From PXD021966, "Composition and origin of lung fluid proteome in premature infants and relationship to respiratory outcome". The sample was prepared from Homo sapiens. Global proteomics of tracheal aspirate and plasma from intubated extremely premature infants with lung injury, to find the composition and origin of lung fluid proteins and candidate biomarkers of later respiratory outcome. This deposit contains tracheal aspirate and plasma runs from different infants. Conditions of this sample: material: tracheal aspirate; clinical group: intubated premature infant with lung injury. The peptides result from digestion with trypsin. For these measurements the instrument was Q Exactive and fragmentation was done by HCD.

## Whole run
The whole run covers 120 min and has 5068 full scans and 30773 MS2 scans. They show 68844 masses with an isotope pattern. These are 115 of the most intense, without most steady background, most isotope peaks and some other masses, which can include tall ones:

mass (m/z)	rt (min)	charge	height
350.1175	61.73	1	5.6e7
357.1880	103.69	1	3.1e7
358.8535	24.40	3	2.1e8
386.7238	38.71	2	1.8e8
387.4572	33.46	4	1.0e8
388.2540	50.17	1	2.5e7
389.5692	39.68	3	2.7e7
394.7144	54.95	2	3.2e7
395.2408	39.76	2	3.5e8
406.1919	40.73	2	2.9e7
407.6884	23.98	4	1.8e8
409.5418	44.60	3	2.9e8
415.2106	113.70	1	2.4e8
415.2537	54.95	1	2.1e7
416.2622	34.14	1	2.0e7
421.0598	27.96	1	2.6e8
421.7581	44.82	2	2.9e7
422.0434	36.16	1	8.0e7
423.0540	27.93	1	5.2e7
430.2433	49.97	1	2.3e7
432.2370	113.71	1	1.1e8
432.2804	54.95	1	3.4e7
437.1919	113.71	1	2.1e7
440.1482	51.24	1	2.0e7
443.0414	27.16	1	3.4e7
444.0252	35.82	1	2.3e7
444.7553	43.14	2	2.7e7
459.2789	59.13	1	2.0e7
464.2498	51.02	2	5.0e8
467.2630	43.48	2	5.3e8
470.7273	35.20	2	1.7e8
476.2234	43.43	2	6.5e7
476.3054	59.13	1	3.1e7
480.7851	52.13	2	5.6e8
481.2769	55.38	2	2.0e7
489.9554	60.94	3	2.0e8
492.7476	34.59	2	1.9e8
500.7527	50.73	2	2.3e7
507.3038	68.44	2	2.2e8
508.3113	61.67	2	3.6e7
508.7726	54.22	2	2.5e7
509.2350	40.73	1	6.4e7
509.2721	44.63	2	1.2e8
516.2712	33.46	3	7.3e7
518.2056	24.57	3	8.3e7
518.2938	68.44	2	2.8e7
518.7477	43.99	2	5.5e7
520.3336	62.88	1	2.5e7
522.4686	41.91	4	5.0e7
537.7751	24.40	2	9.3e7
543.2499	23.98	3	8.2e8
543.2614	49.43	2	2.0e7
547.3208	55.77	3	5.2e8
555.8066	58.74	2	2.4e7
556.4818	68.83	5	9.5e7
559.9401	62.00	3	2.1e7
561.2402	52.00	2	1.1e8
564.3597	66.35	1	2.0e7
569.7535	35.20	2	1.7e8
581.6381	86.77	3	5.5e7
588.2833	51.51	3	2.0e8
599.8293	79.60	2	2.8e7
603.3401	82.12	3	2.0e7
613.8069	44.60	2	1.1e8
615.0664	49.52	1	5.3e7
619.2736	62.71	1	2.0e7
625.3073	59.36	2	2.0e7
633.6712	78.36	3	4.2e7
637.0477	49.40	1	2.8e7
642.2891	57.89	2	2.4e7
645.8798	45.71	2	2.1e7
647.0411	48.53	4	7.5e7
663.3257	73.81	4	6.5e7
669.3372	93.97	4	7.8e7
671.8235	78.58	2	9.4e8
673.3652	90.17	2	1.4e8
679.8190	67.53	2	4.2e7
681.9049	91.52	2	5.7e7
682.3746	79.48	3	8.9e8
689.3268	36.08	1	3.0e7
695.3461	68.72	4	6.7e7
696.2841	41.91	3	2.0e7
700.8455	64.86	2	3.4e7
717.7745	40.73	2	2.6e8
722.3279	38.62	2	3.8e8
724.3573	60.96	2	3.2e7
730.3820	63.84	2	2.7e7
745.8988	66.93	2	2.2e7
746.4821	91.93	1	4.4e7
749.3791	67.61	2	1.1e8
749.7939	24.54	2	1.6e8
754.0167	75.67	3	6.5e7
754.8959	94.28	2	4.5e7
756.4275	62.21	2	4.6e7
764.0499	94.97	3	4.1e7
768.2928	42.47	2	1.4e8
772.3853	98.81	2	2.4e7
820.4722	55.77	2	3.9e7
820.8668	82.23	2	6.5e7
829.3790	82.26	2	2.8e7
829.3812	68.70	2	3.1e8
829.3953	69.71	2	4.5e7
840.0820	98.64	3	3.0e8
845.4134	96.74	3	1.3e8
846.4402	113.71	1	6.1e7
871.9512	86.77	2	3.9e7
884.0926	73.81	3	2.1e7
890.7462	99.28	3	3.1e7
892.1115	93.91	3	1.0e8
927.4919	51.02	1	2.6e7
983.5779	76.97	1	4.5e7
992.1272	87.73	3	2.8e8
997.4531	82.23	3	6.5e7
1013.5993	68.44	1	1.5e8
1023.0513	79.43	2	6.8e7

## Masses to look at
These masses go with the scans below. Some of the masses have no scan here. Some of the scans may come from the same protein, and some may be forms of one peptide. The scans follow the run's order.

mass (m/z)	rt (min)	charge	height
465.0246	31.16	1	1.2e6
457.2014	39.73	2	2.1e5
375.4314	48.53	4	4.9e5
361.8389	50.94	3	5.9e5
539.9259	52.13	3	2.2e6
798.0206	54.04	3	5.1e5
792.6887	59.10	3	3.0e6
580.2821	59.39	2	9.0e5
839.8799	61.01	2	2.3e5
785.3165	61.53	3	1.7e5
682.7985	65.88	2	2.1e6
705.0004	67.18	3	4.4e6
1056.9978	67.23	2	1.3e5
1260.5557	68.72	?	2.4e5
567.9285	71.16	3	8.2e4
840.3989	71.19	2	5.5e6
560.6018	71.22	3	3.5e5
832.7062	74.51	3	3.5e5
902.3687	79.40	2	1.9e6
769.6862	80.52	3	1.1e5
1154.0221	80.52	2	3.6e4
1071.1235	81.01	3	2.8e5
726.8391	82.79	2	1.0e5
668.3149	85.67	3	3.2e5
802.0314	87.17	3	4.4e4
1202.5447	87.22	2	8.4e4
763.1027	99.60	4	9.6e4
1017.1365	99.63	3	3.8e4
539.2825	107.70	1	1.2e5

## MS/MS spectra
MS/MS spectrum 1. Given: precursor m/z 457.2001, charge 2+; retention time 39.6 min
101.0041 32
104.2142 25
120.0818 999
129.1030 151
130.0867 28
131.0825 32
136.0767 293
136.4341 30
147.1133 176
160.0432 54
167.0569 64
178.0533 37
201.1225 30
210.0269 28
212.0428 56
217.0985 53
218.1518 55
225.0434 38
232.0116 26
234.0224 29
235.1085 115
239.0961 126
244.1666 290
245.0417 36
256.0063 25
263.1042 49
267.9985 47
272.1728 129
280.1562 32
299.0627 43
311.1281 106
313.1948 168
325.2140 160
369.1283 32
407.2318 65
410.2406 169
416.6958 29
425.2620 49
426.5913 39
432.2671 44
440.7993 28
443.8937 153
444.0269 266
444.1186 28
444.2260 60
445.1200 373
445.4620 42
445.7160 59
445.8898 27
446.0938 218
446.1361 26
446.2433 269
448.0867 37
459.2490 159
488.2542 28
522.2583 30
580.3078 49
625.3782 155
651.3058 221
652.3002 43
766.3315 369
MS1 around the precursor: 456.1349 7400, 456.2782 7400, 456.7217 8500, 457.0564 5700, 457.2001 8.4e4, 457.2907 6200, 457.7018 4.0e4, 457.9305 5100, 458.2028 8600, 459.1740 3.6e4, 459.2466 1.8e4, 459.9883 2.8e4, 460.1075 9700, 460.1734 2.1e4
Candidate: FDEDYPK
P(correct): 0.99
Protein: Mucin-5B (MUC5B, Q9HC84)
Assignments:
y1 147.11
y2 244.17
y3 407.23
y4 522.26
y5 651.31
y6 766.33
b2 263.10
y1-H2O 129.10
y1-NH3 130.09
a2 235.11
imm. F 120.08
imm. Y 136.08

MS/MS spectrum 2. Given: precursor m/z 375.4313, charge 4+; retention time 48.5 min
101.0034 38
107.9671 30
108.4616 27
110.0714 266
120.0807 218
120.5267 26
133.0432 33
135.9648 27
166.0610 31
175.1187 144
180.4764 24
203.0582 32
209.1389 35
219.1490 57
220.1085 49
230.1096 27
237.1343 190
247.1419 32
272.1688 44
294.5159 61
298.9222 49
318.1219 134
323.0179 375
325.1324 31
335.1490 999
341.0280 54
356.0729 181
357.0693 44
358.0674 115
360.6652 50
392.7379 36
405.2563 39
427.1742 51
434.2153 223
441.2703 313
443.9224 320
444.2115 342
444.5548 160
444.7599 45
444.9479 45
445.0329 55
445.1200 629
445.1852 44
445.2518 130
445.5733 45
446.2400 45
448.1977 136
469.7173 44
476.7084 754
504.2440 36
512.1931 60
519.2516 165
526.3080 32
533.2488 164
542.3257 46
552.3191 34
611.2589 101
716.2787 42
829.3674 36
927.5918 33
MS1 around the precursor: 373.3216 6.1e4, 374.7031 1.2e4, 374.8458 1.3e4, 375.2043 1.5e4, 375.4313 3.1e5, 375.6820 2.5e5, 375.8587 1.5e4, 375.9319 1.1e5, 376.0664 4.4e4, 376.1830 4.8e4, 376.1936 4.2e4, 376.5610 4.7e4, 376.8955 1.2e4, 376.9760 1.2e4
Candidate: VHC(cam)DVHFGLVC(cam)R
P(correct): 0.99
Protein: Mucin-5B (MUC5B, Q9HC84)
Assignments:
y1 175.12
y2 335.15
y3 434.22
b2 237.13
b4 512.19
b5 611.26
b7 2+ 448.20
b8 2+ 476.71
b9 2+ 533.25
y2-NH3 318.12
a2 209.14
imm. H 110.07
imm. F 120.08
imm. C(cam) 133.04

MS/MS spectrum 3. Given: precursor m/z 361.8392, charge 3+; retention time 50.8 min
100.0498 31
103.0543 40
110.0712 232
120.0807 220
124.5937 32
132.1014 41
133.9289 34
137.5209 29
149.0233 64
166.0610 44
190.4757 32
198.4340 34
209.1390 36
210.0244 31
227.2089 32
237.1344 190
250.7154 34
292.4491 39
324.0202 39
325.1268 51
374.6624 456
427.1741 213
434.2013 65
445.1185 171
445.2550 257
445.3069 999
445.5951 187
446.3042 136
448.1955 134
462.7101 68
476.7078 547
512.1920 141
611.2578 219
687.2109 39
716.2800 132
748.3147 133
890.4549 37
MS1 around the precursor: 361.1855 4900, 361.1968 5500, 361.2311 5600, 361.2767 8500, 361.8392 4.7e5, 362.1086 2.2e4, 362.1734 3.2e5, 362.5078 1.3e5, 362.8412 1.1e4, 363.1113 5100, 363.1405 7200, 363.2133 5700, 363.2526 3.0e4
Compared with scan 2, the neutral mass is about 415.20 Da lighter. Shared peaks include scan 2's b2, b4, b5, b7 2+ and b8 2+.
Candidate: VHC(cam)DVHFGL
P(correct): 0.99
Protein: Mucin-5B (MUC5B, Q9HC84)
Assignments:
y1 132.10
b2 237.13
b4 512.19
b5 611.26
b6 748.31
b6 2+ 374.66
b7 2+ 448.20
b8 2+ 476.71
a2 209.14
imm. H 110.07
imm. F 120.08

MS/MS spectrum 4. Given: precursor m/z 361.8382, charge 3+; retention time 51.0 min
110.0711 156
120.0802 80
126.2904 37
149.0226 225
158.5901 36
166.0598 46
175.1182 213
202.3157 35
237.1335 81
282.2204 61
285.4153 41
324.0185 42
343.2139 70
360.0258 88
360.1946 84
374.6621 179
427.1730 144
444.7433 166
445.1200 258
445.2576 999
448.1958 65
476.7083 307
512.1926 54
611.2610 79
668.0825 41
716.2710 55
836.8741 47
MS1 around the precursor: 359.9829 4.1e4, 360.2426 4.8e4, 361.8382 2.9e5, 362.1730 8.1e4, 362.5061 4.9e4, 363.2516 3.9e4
The same precursor as scan 3 and at about the same time. Recurring here: that scan's b2, b4, b5, b6 2+, b7 2+ and b8 2+.
Candidate: VHC(cam)DVHFGL
P(correct): 0.99
Protein: Mucin-5B (MUC5B, Q9HC84)
Assignments:
b2 237.13
b4 512.19
b5 611.26
b6 2+ 374.66
b7 2+ 448.20
b8 2+ 476.71
imm. H 110.07
imm. F 120.08

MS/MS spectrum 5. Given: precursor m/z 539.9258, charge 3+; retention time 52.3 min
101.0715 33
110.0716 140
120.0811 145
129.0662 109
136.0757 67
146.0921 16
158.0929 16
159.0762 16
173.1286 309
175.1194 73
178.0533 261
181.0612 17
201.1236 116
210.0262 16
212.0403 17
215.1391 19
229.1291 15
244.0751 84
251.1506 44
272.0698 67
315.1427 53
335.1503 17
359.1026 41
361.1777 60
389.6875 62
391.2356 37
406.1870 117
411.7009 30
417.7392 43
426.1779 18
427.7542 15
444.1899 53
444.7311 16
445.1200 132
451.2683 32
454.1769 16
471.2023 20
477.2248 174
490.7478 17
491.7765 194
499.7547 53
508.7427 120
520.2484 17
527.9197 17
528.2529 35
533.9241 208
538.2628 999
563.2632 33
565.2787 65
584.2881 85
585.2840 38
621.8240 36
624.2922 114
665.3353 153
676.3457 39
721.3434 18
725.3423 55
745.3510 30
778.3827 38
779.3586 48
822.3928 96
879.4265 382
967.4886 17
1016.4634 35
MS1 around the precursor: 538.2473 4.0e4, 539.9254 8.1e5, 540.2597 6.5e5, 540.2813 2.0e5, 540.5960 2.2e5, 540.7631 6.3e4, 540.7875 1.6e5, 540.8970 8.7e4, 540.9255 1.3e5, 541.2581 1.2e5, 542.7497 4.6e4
Candidate: QC(cam)SILHGPTFAAC(cam)R
P(correct): 0.99
Protein: Mucin-5B (MUC5B, Q9HC84)
Assignments:
y1 175.12
y2 335.15
y3 406.19
y4 477.22
y5 624.29
y6 725.34
y7 822.39
y7 2+ 411.70
y9 1016.46
y9 2+ 508.74
y10 2+ 565.28
y11 2+ 621.82
y12 2+ 665.34
y13 2+ 745.35
y1-NH3 158.09
b2-NH3 272.07
b3-NH3 359.10
b4-H2O 471.20
b5-H2O 584.29
b6-H2O 721.34
b6-H2O 2+ 361.18
b7-NH3 779.36
b7-H2O 2+ 389.69
a1 101.07
p-H2O 3+ 533.92
int SI-CO 173.13
int SI 201.12
int LH 251.15
int SILH 451.27
imm. H 110.07
imm. F 120.08

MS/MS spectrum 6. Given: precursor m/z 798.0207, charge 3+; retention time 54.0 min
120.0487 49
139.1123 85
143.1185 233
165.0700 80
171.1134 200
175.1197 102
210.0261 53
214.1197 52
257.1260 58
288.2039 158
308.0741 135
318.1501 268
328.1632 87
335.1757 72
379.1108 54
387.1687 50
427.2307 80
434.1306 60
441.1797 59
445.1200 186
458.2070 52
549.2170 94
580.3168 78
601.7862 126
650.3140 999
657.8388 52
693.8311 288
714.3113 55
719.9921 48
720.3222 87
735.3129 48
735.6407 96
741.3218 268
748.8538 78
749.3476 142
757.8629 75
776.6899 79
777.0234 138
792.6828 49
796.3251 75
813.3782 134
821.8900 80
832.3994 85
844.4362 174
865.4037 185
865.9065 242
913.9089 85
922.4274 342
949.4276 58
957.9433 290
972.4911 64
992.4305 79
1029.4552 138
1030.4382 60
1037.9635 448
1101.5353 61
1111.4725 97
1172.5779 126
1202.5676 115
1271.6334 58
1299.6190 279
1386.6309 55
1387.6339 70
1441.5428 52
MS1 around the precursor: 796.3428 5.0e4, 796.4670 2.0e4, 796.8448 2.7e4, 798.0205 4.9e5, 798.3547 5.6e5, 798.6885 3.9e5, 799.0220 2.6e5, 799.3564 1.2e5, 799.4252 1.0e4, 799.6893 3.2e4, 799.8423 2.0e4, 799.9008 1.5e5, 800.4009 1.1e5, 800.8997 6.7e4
Candidate: GLM(ox)C(cam)ANSQQSPPLC(cam)HDYELR
P(correct): 0.99
Protein: Mucin-5B (MUC5B, Q9HC84)
Assignments:
y1 175.12
y2 288.20
y4 580.32
y6 832.40
y7 992.43
y9 1202.57
y9 2+ 601.79
y10 1299.62
y10 2+ 650.31
y11 2+ 693.83
y12 2+ 757.86
y13 2+ 821.89
y14 2+ 865.40
y15 2+ 922.43
y16 2+ 957.94
y17 2+ 1037.96
y18 2+ 1111.47
y18 3+ 741.32
b2 171.11
b3 318.15
b5 549.22
y12-H2O 2+ 748.85
y12-NH3 2+ 749.35
y13-NH3 2+ 813.38
y15-NH3 2+ 913.91
y16-NH3 2+ 949.43
y17-NH3 2+ 1029.46
a2 143.12
p-CH4SO 3+ 776.69
int QQ 257.13
int M(ox)C(cam) 308.07
int M(ox)C(cam)A 379.11
p-CH4SO 3+ iso1 777.02
y14 2+ iso1 865.91

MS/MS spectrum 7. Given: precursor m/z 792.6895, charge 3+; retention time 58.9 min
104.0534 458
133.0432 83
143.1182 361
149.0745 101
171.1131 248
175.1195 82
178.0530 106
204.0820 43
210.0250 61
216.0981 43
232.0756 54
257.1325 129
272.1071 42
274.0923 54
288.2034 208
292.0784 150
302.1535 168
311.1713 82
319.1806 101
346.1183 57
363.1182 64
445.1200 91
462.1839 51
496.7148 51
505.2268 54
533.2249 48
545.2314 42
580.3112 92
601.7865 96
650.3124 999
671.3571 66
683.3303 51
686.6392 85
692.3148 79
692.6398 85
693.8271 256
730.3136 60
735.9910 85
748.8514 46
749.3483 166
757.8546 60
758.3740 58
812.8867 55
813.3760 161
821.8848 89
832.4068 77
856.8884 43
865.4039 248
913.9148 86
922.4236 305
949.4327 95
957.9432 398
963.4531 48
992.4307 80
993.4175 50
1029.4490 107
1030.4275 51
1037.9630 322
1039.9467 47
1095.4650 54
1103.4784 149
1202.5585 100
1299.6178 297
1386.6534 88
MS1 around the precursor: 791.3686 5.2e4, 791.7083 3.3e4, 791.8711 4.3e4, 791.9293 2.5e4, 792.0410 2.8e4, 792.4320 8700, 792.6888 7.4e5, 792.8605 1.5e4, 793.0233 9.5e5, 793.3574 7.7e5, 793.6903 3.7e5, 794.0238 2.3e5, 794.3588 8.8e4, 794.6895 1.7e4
Against scan 6, this peptide measures about 15.99 Da lighter. Recurring here: that scan's y10 2+, y11 2+, y12 2+, y13 2+, y14 2+, y15 2+, y16 2+ and y17 2+. Moved by the same mass, divided by the ion's charge: that scan's b3 to 302.15, b5 to 533.22, y18 2+ to 1103.48, y18 3+ to 735.99.
Candidate: GLMC(cam)ANSQQSPPLC(cam)HDYELR
P(correct): 0.99
Protein: Mucin-5B (MUC5B, Q9HC84)
Assignments:
y1 175.12
y2 288.20
y4 580.31
y6 832.41
y7 992.43
y7 2+ 496.71
y9 1202.56
y9 2+ 601.79
y10 1299.62
y10 2+ 650.31
y11 1386.65
y11 2+ 693.83
y12 2+ 757.85
y13 2+ 821.88
y14 2+ 865.40
y15 2+ 922.42
y16 2+ 957.94
y17 2+ 1037.96
y18 2+ 1103.48
y18 3+ 735.99
b2 171.11
b3 302.15
b4 462.18
b5 533.22
y12-H2O 2+ 748.85
y12-NH3 2+ 749.35
y13-H2O 2+ 812.89
y13-NH3 2+ 813.38
y14-NH3 2+ 856.89
y15-NH3 2+ 913.91
y16-NH3 2+ 949.43
y17-NH3 2+ 1029.45
a2 143.12
a5 505.23
int C(cam)A-CO 204.08
int SQ 216.10
int C(cam)A 232.08
int MC(cam) 292.08
int C(cam)AN 346.12
int MC(cam)A 363.12
imm. M 104.05
imm. C(cam) 133.04

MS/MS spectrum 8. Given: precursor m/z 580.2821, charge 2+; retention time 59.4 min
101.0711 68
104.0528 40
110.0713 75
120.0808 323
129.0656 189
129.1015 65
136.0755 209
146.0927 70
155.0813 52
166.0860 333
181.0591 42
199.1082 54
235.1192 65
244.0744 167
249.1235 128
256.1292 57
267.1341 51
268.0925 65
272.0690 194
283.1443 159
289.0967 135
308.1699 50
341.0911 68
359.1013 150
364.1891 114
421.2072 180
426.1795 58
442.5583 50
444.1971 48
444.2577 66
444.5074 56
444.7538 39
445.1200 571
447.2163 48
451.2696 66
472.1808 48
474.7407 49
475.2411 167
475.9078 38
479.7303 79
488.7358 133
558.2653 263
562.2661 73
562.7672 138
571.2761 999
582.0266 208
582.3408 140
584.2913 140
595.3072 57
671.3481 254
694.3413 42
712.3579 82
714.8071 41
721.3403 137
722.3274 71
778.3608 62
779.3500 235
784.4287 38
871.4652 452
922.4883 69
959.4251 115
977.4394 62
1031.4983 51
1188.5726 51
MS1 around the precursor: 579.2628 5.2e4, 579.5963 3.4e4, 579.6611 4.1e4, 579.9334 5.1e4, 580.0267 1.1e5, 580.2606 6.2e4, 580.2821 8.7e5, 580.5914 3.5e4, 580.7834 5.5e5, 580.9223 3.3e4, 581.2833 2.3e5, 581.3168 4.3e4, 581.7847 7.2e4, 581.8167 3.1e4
Against scan 5, this peptide measures about 458.21 Da lighter. Shifted by that mass: scan 5's y5 to 166.09 (y1 here), y6 to 267.13 (y2 here), y7 to 364.19 (y3 here), y9 to 558.27 (y5 here).
Candidate: QC(cam)SILHGPTF
P(correct): 0.99
Protein: Mucin-5B (MUC5B, Q9HC84) (or a close relative)
Assignments:
y1 166.09
y2 267.13
y3 364.19
y4 421.21
y5 558.27
y6 671.35
y7 784.43
y8 871.47
y9 1031.50
b2 289.10
b8 2+ 447.22
y2-H2O 249.12
b2-NH3 272.07
b3-NH3 359.10
b4-NH3 472.18
b5-H2O 584.29
b6-H2O 721.34
b6-NH3 722.33
b7-H2O 778.36
b7-NH3 779.35
b9-NH3 977.44
b9-H2O 2+ 488.74
a1 101.07
p-H2O 2+ 571.28
int GP 155.08
int PT 199.11
int GPT 256.13
int LHG 308.17
imm. H 110.07
imm. F 120.08

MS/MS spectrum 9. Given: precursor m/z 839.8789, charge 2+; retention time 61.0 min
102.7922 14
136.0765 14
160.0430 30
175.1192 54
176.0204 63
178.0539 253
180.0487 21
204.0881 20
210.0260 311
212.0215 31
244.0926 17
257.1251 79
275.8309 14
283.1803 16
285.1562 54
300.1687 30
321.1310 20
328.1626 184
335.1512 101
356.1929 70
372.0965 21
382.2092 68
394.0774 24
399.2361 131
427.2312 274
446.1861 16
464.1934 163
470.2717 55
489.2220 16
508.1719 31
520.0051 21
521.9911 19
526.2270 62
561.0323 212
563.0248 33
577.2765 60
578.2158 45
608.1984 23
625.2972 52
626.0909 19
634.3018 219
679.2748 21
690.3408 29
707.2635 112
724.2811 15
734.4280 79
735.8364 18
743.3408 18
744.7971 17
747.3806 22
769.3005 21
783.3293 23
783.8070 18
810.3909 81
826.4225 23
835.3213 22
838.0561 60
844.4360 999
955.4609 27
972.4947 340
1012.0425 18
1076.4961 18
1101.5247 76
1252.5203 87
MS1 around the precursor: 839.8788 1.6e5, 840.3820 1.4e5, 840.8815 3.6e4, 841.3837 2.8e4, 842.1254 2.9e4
Candidate: AAGGAVC(triox)EQPLGLEC(cam)R
P(correct): 0.90
Protein: Mucin-5B (MUC5B, Q9HC84)
Assignments:
y1 175.12
y2 335.15
y3 464.19
y4 577.28
y5 634.30
y6 747.38
y7 844.44
y8 972.49
y9 1101.52
y10 1252.52
b4 257.13
b5 328.16
b6 427.23
b7 578.22
b8 707.26
b9 835.32
y3-H2O 446.19
y7-H2O 826.42
y8-NH3 955.46
a5 300.17
a6 399.24
a8 679.27
int GGAV 285.16
int VC(triox)EQ 508.17

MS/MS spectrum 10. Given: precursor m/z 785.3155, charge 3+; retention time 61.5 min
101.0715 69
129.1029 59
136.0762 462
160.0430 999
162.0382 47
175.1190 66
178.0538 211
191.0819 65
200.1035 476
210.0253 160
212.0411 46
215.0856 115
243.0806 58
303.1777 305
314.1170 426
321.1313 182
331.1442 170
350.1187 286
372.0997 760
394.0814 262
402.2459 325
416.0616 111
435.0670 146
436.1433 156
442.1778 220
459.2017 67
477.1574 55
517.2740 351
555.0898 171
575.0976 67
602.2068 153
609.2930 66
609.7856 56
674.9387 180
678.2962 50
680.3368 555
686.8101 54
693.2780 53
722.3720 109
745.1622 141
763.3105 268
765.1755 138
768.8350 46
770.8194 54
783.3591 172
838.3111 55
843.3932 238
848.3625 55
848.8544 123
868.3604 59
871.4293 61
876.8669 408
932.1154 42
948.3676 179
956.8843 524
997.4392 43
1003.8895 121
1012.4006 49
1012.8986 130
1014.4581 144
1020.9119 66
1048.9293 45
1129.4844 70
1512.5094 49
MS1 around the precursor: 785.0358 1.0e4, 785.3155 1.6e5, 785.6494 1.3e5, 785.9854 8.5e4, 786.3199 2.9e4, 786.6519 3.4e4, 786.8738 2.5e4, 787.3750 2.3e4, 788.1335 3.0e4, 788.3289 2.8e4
Candidate: C(pyrocam)VAQC(cam)GC(cam)YDKDGNYYDVGAR
P(correct): 0.75
Protein: Mucin-5B (MUC5B, Q9HC84), if the peptide is right
Assignments:
y1 175.12
y3 303.18
y4 402.25
y5 517.27
y6 680.34
y7 843.39
y9 1014.46
y10 1129.48
y12 2+ 686.81
y14 2+ 848.36
y15 2+ 876.87
y16 2+ 956.88
y17 2+ 1020.91
b2 243.08
b3 314.12
b4 442.18
b5 602.21
y9-NH3 997.44
y12-NH3 2+ 678.30
y15-NH3 2+ 868.36
y16-NH3 2+ 948.37
y17-NH3 2+ 1012.40
a2 215.09
int AQ 200.10
int VAQC(cam) 459.20
imm. Q 101.07
imm. Y 136.08

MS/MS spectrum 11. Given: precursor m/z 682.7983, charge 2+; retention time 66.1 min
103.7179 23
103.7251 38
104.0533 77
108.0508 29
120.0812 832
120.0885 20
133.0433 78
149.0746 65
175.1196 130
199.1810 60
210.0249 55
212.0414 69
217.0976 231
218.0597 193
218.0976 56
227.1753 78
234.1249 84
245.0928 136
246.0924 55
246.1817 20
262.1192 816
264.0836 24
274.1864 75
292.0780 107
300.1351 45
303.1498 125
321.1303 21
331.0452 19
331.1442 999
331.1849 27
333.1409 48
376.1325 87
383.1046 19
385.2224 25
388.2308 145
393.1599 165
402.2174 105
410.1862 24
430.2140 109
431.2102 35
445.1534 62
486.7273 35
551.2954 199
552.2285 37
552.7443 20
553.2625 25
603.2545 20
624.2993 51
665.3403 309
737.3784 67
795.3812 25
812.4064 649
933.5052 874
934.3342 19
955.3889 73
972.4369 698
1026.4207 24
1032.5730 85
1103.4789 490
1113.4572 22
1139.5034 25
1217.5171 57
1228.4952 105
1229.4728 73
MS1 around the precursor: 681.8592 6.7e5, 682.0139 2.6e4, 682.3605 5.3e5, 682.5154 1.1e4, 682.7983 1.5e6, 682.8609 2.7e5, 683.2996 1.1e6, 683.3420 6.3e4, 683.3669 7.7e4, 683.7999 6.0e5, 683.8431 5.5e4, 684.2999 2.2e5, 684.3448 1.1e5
Candidate: FNMC(cam)FNYNVR
P(correct): 0.99
Protein: Mucin-5B (MUC5B, Q9HC84)
Assignments:
y1 175.12
y2 274.19
y3 388.23
y4 551.30
y5 665.34
y6 812.41
y7 972.44
y7 2+ 486.73
y8 1103.48
y9 1217.52
b2 262.12
b3 393.16
y6-NH3 795.38
b2-NH3 245.09
b3-NH3 376.13
a2 234.12
int NM-CO 218.10
int NM 246.09
int MC(cam)-CO 264.08
int MC(cam) 292.08
imm. M 104.05
imm. F 120.08
imm. C(cam) 133.04

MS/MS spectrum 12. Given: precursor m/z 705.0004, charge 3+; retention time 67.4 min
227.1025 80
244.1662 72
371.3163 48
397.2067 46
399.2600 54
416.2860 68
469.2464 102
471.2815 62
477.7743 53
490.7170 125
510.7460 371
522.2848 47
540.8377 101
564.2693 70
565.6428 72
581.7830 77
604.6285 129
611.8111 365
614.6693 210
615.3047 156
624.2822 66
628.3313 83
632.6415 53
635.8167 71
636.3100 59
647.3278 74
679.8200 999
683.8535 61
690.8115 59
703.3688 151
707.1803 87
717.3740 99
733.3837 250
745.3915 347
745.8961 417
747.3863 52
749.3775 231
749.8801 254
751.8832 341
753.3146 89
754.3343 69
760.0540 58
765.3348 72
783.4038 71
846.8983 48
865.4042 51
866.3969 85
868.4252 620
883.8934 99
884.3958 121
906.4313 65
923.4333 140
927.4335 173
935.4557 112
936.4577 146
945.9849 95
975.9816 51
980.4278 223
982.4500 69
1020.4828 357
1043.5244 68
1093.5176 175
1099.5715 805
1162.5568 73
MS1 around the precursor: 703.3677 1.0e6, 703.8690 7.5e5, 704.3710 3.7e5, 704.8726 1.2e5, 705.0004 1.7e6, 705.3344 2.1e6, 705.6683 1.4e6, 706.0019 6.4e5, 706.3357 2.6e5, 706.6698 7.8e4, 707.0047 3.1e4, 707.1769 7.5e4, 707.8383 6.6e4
Candidate: NPSGHC(cam)LVDLPGLEGC(cam)YPK
P(correct): 0.90
Protein: Mucin-5B (MUC5B, Q9HC84)
Assignments:
y2 244.17
y5 624.28
y8 923.43
y9 1020.48
y9 2+ 510.75
b8 865.40
b9 980.43
b9 2+ 490.72
b10 1093.52

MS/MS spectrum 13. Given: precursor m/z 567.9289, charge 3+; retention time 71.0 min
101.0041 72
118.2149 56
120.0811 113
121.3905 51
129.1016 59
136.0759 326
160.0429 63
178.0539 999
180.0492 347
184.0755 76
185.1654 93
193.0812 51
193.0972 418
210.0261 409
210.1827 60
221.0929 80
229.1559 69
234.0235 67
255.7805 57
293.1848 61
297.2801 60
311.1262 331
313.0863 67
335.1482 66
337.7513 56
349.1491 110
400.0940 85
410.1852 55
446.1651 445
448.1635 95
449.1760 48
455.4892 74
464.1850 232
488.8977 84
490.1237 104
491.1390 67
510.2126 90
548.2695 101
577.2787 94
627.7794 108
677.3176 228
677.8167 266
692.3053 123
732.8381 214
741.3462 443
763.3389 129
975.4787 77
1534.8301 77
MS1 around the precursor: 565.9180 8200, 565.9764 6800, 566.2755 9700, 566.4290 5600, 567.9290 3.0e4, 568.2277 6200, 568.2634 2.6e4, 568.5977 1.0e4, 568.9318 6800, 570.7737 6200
Candidate: no confident match

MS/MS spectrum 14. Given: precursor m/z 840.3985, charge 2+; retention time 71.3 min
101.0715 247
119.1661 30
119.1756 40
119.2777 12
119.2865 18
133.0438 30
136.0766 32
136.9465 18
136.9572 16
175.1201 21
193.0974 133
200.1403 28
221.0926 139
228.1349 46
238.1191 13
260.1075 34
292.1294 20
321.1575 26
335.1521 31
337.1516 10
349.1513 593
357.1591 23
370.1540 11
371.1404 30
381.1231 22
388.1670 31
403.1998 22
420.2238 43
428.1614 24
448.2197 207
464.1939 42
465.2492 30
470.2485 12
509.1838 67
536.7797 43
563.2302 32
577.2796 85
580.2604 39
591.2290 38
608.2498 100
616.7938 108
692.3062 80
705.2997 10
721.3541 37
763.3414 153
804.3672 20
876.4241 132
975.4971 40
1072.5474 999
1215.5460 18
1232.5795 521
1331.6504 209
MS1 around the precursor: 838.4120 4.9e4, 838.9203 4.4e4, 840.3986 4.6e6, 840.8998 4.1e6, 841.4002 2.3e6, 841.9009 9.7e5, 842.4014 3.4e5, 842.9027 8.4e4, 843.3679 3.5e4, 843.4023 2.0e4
Candidate: GYQVC(cam)PVLADIEC(cam)R
P(correct): 0.99
Protein: Mucin-5B (MUC5B, Q9HC84)
Assignments:
y1 175.12
y2 335.15
y3 464.19
y4 577.28
y5 692.31
y6 763.34
y7 876.42
y8 975.50
y9 1072.55
y9 2+ 536.78
y10 1232.58
y10 2+ 616.79
y11 1331.65
b2 221.09
b3 349.15
b4 448.22
b5 608.25
b6 705.30
b7 804.37
y10-NH3 1215.55
y12-H2O 2+ 721.35
b5-NH3 591.23
a2 193.10
a3 321.16
a4 420.22
a5 580.26
int QV-CO 200.14
int QV 228.13
int VC(cam) 260.11
int YQ 292.13
int VC(cam)P 357.16
int QVC(cam) 388.17
imm. Q 101.07
imm. C(cam) 133.04
imm. Y 136.08

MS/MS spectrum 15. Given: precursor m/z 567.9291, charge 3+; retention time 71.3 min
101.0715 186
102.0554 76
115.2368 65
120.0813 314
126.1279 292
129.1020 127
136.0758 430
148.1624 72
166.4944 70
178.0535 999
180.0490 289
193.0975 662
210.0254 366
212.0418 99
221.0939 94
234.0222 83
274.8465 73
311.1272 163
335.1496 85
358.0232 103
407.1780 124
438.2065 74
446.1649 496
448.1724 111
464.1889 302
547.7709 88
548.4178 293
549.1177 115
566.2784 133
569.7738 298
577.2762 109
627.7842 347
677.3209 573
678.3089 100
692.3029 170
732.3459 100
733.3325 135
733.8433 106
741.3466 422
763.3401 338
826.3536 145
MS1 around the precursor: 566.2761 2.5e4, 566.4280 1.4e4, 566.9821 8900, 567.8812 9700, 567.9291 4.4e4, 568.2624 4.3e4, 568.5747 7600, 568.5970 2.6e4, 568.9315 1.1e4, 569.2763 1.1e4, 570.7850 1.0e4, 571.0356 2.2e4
Candidate: no reliable match

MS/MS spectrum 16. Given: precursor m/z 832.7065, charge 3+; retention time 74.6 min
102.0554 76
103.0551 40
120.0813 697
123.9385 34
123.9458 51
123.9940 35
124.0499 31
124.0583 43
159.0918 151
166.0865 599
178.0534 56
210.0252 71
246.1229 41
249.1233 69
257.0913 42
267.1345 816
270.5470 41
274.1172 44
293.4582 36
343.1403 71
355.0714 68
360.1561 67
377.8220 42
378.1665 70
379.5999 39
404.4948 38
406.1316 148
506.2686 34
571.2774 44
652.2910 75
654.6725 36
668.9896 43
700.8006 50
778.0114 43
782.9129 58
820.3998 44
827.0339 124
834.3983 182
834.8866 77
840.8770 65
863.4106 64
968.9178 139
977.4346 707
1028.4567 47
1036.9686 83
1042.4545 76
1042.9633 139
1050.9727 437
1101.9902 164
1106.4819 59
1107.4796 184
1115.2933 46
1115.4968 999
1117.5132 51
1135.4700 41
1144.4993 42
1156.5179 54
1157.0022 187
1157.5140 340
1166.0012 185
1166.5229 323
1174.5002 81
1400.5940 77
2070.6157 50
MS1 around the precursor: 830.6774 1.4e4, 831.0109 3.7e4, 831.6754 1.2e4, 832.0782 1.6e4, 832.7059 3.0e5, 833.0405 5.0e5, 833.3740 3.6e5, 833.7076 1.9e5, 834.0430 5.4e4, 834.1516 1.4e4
Candidate: WSSWYNGHRPEPGLGGGDFETF
P(correct): 0.90
Protein: Mucin-5B (MUC5B, Q9HC84)
Assignments:
y1 166.09
y2 267.13
b2 274.12
b9 1174.50
b11 1400.59
b11 2+ 700.80
b14 2+ 834.40
b18 2+ 977.43
b19 2+ 1050.97
b20 2+ 1115.50
b21 2+ 1166.00
y2-H2O 249.12
y3-H2O 378.17
b3-H2O 343.14
b9-H2O 1156.52
b9-NH3 1157.51
b18-NH3 2+ 968.92
b19-NH3 2+ 1042.45
b20-H2O 2+ 1106.48
b21-H2O 2+ 1157.00
a2 246.12
p-NH3 3+ 827.03
imm. E 102.06
imm. F 120.08
imm. W 159.09
b19-NH3 2+ iso1 1042.96

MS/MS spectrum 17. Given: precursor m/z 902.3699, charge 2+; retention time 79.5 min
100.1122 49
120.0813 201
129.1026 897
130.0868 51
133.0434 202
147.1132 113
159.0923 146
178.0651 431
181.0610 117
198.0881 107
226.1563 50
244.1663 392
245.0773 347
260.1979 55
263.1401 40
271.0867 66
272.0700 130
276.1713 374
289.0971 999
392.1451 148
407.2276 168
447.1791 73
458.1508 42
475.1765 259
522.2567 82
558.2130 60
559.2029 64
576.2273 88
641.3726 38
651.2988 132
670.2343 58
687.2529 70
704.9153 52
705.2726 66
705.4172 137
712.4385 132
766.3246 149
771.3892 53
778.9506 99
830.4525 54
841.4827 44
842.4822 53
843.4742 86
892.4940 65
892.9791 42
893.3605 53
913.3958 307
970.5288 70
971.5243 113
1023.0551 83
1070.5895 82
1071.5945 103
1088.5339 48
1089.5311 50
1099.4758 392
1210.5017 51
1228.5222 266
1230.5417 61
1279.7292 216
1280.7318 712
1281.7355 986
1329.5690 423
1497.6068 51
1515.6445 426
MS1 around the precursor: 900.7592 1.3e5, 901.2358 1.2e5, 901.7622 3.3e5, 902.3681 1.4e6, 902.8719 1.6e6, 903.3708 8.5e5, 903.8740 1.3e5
Against scan 1, the neutral mass is about 890.34 Da heavier. Recurring here: scan 1's y1, y2, y3, y4, y5 and y6.
Candidate: C(cam)QWTEWFDEDYPK
P(correct): 0.99
Protein: Mucin-5B (MUC5B, Q9HC84)
Assignments:
y1 147.11
y2 244.17
y3 407.23
y4 522.26
y5 651.30
y6 766.32
y7 913.40
y8 1099.48
y9 1228.52
y10 1329.57
y11 1515.64
b2 289.10
b3 475.18
b4 576.23
b5 705.27
y1-H2O 129.10
y1-NH3 130.09
y2-H2O 226.16
y9-H2O 1210.50
b2-H2O 271.09
b2-NH3 272.07
b3-NH3 458.15
b4-H2O 558.21
b4-NH3 559.20
b5-H2O 687.25
a1 133.04
a3 447.18
p-H2O 2+ 893.36
int DE 245.08
int FDE 392.15
imm. F 120.08
imm. W 159.09

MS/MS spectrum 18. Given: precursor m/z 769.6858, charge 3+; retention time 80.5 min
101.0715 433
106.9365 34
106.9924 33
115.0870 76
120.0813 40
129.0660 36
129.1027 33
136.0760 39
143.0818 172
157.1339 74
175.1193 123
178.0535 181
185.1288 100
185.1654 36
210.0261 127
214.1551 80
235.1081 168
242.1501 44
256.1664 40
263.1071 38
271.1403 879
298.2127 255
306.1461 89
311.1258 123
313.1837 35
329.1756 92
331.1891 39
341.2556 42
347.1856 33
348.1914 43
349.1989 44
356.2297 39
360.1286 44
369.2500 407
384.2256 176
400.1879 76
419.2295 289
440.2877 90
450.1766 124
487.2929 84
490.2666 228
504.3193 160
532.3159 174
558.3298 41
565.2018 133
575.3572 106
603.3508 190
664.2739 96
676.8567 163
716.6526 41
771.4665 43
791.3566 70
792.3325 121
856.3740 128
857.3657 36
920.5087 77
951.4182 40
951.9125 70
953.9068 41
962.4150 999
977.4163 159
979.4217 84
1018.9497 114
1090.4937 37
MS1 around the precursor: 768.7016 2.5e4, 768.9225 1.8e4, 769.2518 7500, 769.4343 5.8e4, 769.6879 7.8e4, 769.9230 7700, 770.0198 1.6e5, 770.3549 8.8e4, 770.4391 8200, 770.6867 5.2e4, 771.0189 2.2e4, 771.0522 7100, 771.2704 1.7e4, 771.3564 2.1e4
Candidate: AAQLPDMPLEELGQQVDC(cam)DR + a sodium ion in place of a proton (+21.982 Da) (site open)
P(correct): 0.90
Protein: Mucin-5B (MUC5B, Q9HC84)
Assignments:
y1 175.12
y3 450.18
y4 565.20
y5 664.27
y6 792.33
y8 977.42
y9 1090.49
y14 2+ 856.37
y16 2+ 962.42
y17 2+ 1018.95
b2 143.08
b3 271.14
b4 384.23
y16-NH3 2+ 953.91
a2 115.09
a4 356.23
int QL-CO 214.16
int QL 242.15
imm. Q 101.07

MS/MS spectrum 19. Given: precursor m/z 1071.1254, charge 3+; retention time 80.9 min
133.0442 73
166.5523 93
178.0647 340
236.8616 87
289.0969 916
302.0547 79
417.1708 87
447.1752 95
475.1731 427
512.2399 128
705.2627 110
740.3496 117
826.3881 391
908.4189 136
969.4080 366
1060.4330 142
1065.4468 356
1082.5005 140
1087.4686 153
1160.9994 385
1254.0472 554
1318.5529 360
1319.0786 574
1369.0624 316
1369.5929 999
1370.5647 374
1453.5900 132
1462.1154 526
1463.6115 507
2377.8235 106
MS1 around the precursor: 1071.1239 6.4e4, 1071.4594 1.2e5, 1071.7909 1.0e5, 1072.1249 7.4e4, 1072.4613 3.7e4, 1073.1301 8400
Against scan 17, this peptide measures about 1407.63 Da heavier. Shared peaks include scan 17's b2, b3 and b5.
Candidate: C(cam)QWTEWFDEDYPKSEQLGGDVESYDK
P(correct): 0.90
Protein: Mucin-5B (MUC5B, Q9HC84)
Assignments:
y4 512.24
y6 740.35
y9 969.41
y10 1082.50
y15 2+ 826.39
y19 2+ 1087.47
y20 2+ 1161.00
y21 2+ 1254.05
y22 2+ 1318.55
y24 2+ 1462.12
b2 289.10
b3 475.17
b5 705.26
b16 2+ 1065.45
a1 133.04
a3 447.18

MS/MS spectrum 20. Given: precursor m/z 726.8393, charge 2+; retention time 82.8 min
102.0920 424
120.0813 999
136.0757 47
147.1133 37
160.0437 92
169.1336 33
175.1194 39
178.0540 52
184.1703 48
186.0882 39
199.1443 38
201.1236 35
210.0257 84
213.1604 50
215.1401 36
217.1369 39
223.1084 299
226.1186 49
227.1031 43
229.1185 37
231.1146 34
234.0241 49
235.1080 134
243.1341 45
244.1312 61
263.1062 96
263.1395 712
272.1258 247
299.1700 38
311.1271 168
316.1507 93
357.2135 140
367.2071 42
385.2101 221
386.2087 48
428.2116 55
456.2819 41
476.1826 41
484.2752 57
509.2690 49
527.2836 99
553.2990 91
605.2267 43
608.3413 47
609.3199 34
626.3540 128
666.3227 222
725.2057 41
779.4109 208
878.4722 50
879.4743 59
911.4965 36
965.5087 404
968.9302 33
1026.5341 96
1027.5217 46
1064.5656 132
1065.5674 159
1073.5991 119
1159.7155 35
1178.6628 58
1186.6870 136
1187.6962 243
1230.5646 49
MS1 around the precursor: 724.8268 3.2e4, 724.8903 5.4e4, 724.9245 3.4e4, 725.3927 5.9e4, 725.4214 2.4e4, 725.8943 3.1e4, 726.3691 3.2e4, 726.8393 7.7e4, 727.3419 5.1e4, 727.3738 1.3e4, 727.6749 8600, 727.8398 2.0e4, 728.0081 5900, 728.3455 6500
Candidate: ELGQVVEC(cam)SLDFG
P(correct): 0.75
Protein: Mucin-5B (MUC5B, Q9HC84), if the peptide is right
Assignments:
y2 223.11
b2 243.13
b4 428.21
b5 527.28
b6 626.35
b11 1230.56
b5-H2O 509.27
b6-H2O 608.34
b6-NH3 609.32
a2 215.14
int LGQ 299.17
int SLD 316.15
int VEC(cam)S 476.18
imm. F 120.08

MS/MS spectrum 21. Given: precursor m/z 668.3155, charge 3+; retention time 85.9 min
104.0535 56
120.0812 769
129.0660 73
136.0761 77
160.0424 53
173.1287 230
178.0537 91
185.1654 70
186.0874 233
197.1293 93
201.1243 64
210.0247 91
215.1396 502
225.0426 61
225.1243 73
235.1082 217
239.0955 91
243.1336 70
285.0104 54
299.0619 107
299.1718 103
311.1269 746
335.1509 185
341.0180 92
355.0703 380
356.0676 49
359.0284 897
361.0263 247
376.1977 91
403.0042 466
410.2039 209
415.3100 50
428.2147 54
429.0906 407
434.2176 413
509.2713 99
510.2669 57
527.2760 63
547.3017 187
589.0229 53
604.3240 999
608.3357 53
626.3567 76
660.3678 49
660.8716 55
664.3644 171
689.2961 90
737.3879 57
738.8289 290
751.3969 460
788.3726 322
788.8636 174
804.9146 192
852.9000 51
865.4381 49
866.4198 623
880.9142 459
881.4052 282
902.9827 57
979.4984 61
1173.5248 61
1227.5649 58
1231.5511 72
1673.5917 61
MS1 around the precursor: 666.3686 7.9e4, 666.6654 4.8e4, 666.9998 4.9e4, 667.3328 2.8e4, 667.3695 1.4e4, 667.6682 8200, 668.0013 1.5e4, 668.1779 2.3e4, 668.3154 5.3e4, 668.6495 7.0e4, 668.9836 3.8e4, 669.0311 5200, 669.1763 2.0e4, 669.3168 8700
Candidate: ELGQVVEC(cam)SLDFGLVC(cam)R, carrying a sodium ion in place of a proton (+21.982 Da) at an undetermined site
P(correct): 0.90
Protein: Mucin-5B (MUC5B, Q9HC84)
Assignments:
y2 335.15
y3 434.22
y4 547.30
y5 604.32
y6 751.40
y6 2+ 376.20
y7 866.42
y8 979.50
y11 2+ 689.30
y12 2+ 738.83
y13 2+ 788.37
y15 2+ 880.91
b2 243.13
b4 428.21
b5 527.28
b6 626.36
b2-H2O 225.12
b4-H2O 410.20
b5-H2O 509.27
b6-H2O 608.34
a2 215.14
int SL-CO 173.13
int GQ 186.09
int SL 201.12
int LGQ 299.17
imm. F 120.08

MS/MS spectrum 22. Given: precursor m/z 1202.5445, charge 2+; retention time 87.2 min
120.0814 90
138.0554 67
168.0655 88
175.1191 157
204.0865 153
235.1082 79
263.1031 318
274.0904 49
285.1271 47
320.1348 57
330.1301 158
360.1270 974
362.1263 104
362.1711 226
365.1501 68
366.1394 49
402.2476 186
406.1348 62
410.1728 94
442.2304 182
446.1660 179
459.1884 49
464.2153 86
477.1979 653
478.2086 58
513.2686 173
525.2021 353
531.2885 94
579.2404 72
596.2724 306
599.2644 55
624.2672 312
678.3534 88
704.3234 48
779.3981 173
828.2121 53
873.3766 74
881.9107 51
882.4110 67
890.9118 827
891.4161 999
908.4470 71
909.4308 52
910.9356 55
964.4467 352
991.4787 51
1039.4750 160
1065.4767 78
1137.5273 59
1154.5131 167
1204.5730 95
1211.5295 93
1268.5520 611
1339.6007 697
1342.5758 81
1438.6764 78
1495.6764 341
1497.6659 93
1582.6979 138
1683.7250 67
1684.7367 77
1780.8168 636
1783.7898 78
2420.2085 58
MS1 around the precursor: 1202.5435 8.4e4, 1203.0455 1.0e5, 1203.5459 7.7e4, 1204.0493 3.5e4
Candidate: FDVDFPTSGVAGGDMETFENIR
P(correct): 0.99
Protein: Mucin-5B (MUC5B, Q9HC84)
Assignments:
y1 175.12
y3 402.25
y4 531.29
y5 678.35
y6 779.40
y7 908.45
y8 1039.48
y9 1154.51
y10 1211.53
y11 1268.55
y12 1339.60
y13 1438.68
y14 1495.68
y15 1582.70
y17 1780.82
y17 2+ 890.91
y18 2+ 964.45
b2 263.10
b3 362.17
b4 477.20
b5 624.27
b10 1065.48
y4-H2O 513.27
y7-NH3 891.42
y17-H2O 2+ 881.91
y17-NH3 2+ 882.41
b4-H2O 459.19
a2 235.11
a5 596.27
int DVD 330.13
int PTSGV 442.23
imm. F 120.08

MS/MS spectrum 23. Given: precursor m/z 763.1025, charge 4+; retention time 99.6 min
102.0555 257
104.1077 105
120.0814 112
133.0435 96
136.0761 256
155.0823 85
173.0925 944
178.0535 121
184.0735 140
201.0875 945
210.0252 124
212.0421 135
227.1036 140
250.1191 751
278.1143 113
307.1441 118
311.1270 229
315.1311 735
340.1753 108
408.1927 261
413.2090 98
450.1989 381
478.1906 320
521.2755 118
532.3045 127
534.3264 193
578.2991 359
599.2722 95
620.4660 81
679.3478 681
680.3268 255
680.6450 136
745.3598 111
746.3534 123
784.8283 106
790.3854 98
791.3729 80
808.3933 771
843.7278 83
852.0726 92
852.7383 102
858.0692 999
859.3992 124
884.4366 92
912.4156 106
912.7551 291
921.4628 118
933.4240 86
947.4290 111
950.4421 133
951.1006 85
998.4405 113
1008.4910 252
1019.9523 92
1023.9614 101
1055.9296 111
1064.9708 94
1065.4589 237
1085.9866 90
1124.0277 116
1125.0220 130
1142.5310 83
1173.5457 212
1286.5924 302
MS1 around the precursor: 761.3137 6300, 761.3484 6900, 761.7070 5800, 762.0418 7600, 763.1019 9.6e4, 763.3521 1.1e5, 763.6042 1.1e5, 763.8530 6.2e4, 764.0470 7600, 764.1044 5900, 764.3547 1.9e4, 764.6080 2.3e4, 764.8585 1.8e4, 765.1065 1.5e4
Candidate: AENYPEVSIDQVGQVLTC(cam)SLETGLTC(cam)K with a calcium ion in place of two protons (+37.947 Da) (unlocalised)
P(correct): 0.90
Protein: Mucin-5B (MUC5B, Q9HC84)
Assignments:
y2 307.14
y3 408.19
y4 521.28
y5 578.30
y6 679.35
y6 2+ 340.18
y7 808.39
y8 921.46
y9 1008.49
y18 2+ 1023.96
y20 2+ 1124.03
y21 2+ 1173.55
y23 2+ 1286.59
b2 201.09
b3 315.13
b4 478.19
y7-H2O 790.39
y7-NH3 791.37
a2 173.09
a4 450.20
int PE 227.10
int NY-CO 250.12
int NY 278.11
imm. E 102.06
imm. C(cam) 133.04
imm. Y 136.08

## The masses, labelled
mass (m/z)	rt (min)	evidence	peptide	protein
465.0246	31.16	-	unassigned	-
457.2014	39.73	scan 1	FDEDYPK	MUC5B
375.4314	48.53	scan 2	VHC(cam)DVHFGLVC(cam)R	MUC5B
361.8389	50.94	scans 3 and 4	VHC(cam)DVHFGL	MUC5B
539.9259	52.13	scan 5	QC(cam)SILHGPTFAAC(cam)R	MUC5B
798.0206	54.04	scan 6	GLM(ox)C(cam)ANSQQSPPLC(cam)HDYELR	MUC5B
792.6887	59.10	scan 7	GLMC(cam)ANSQQSPPLC(cam)HDYELR	MUC5B
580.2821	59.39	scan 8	QC(cam)SILHGPTF	MUC5B (or a close relative)
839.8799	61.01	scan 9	AAGGAVC(triox)EQPLGLEC(cam)R	MUC5B
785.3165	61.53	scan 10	C(pyrocam)VAQC(cam)GC(cam)YDKDGNYYDVGAR (uncertain)	MUC5B, if the peptide is right
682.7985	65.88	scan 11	FNMC(cam)FNYNVR	MUC5B
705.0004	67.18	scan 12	NPSGHC(cam)LVDLPGLEGC(cam)YPK	MUC5B
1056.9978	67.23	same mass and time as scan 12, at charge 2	NPSGHC(cam)LVDLPGLEGC(cam)YPK	MUC5B
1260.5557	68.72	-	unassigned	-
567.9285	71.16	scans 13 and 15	unassigned	-
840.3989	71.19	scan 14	GYQVC(cam)PVLADIEC(cam)R	MUC5B
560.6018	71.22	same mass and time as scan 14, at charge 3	GYQVC(cam)PVLADIEC(cam)R	MUC5B
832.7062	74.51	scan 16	WSSWYNGHRPEPGLGGGDFETF	MUC5B
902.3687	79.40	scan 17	C(cam)QWTEWFDEDYPK	MUC5B
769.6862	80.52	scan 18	AAQLPDMPLEELGQQVDC(cam)DR with a sodium ion in place of a proton (+21.982 Da); the site is not settled	MUC5B
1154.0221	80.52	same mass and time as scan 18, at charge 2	AAQLPDMPLEELGQQVDC(cam)DR with a sodium ion in place of a proton (+21.982 Da) (unlocalised)	MUC5B
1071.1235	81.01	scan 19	C(cam)QWTEWFDEDYPKSEQLGGDVESYDK	MUC5B
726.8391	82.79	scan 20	ELGQVVEC(cam)SLDFG (uncertain)	MUC5B, if the peptide is right
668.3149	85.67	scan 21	ELGQVVEC(cam)SLDFGLVC(cam)R, carrying a sodium ion in place of a proton (+21.982 Da) at an undetermined site	MUC5B
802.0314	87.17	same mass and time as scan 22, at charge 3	FDVDFPTSGVAGGDMETFENIR	MUC5B
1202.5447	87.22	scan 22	FDVDFPTSGVAGGDMETFENIR	MUC5B
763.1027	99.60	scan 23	AENYPEVSIDQVGQVLTC(cam)SLETGLTC(cam)K and a calcium ion in place of two protons (+37.947 Da), position not fixed by the fragments	MUC5B
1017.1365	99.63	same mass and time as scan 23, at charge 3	AENYPEVSIDQVGQVLTC(cam)SLETGLTC(cam)K with a calcium ion in place of two protons (+37.947 Da) (unlocalised)	MUC5B
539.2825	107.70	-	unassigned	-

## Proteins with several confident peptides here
- Scans 1, 2, 3, 4, 5, 6, 7, 8, 9, 11, 12, 14, 16, 17, 18, 19, 21, 22 and 23: 17 peptides of Mucin-5B (MUC5B, Q9HC84). These scans cover residues 1084-1097, 1181-1199, 1340-1361, 1368-1401, 1404-1423, 1507-1532, 1566-1577, 1794-1815, 1832-1858, 1866-1875, 2346-2361 and 2372-2388 of its 5762 residues. 1 of the peptides could also come from a close relative. Scans 10 and 20 may belong here too.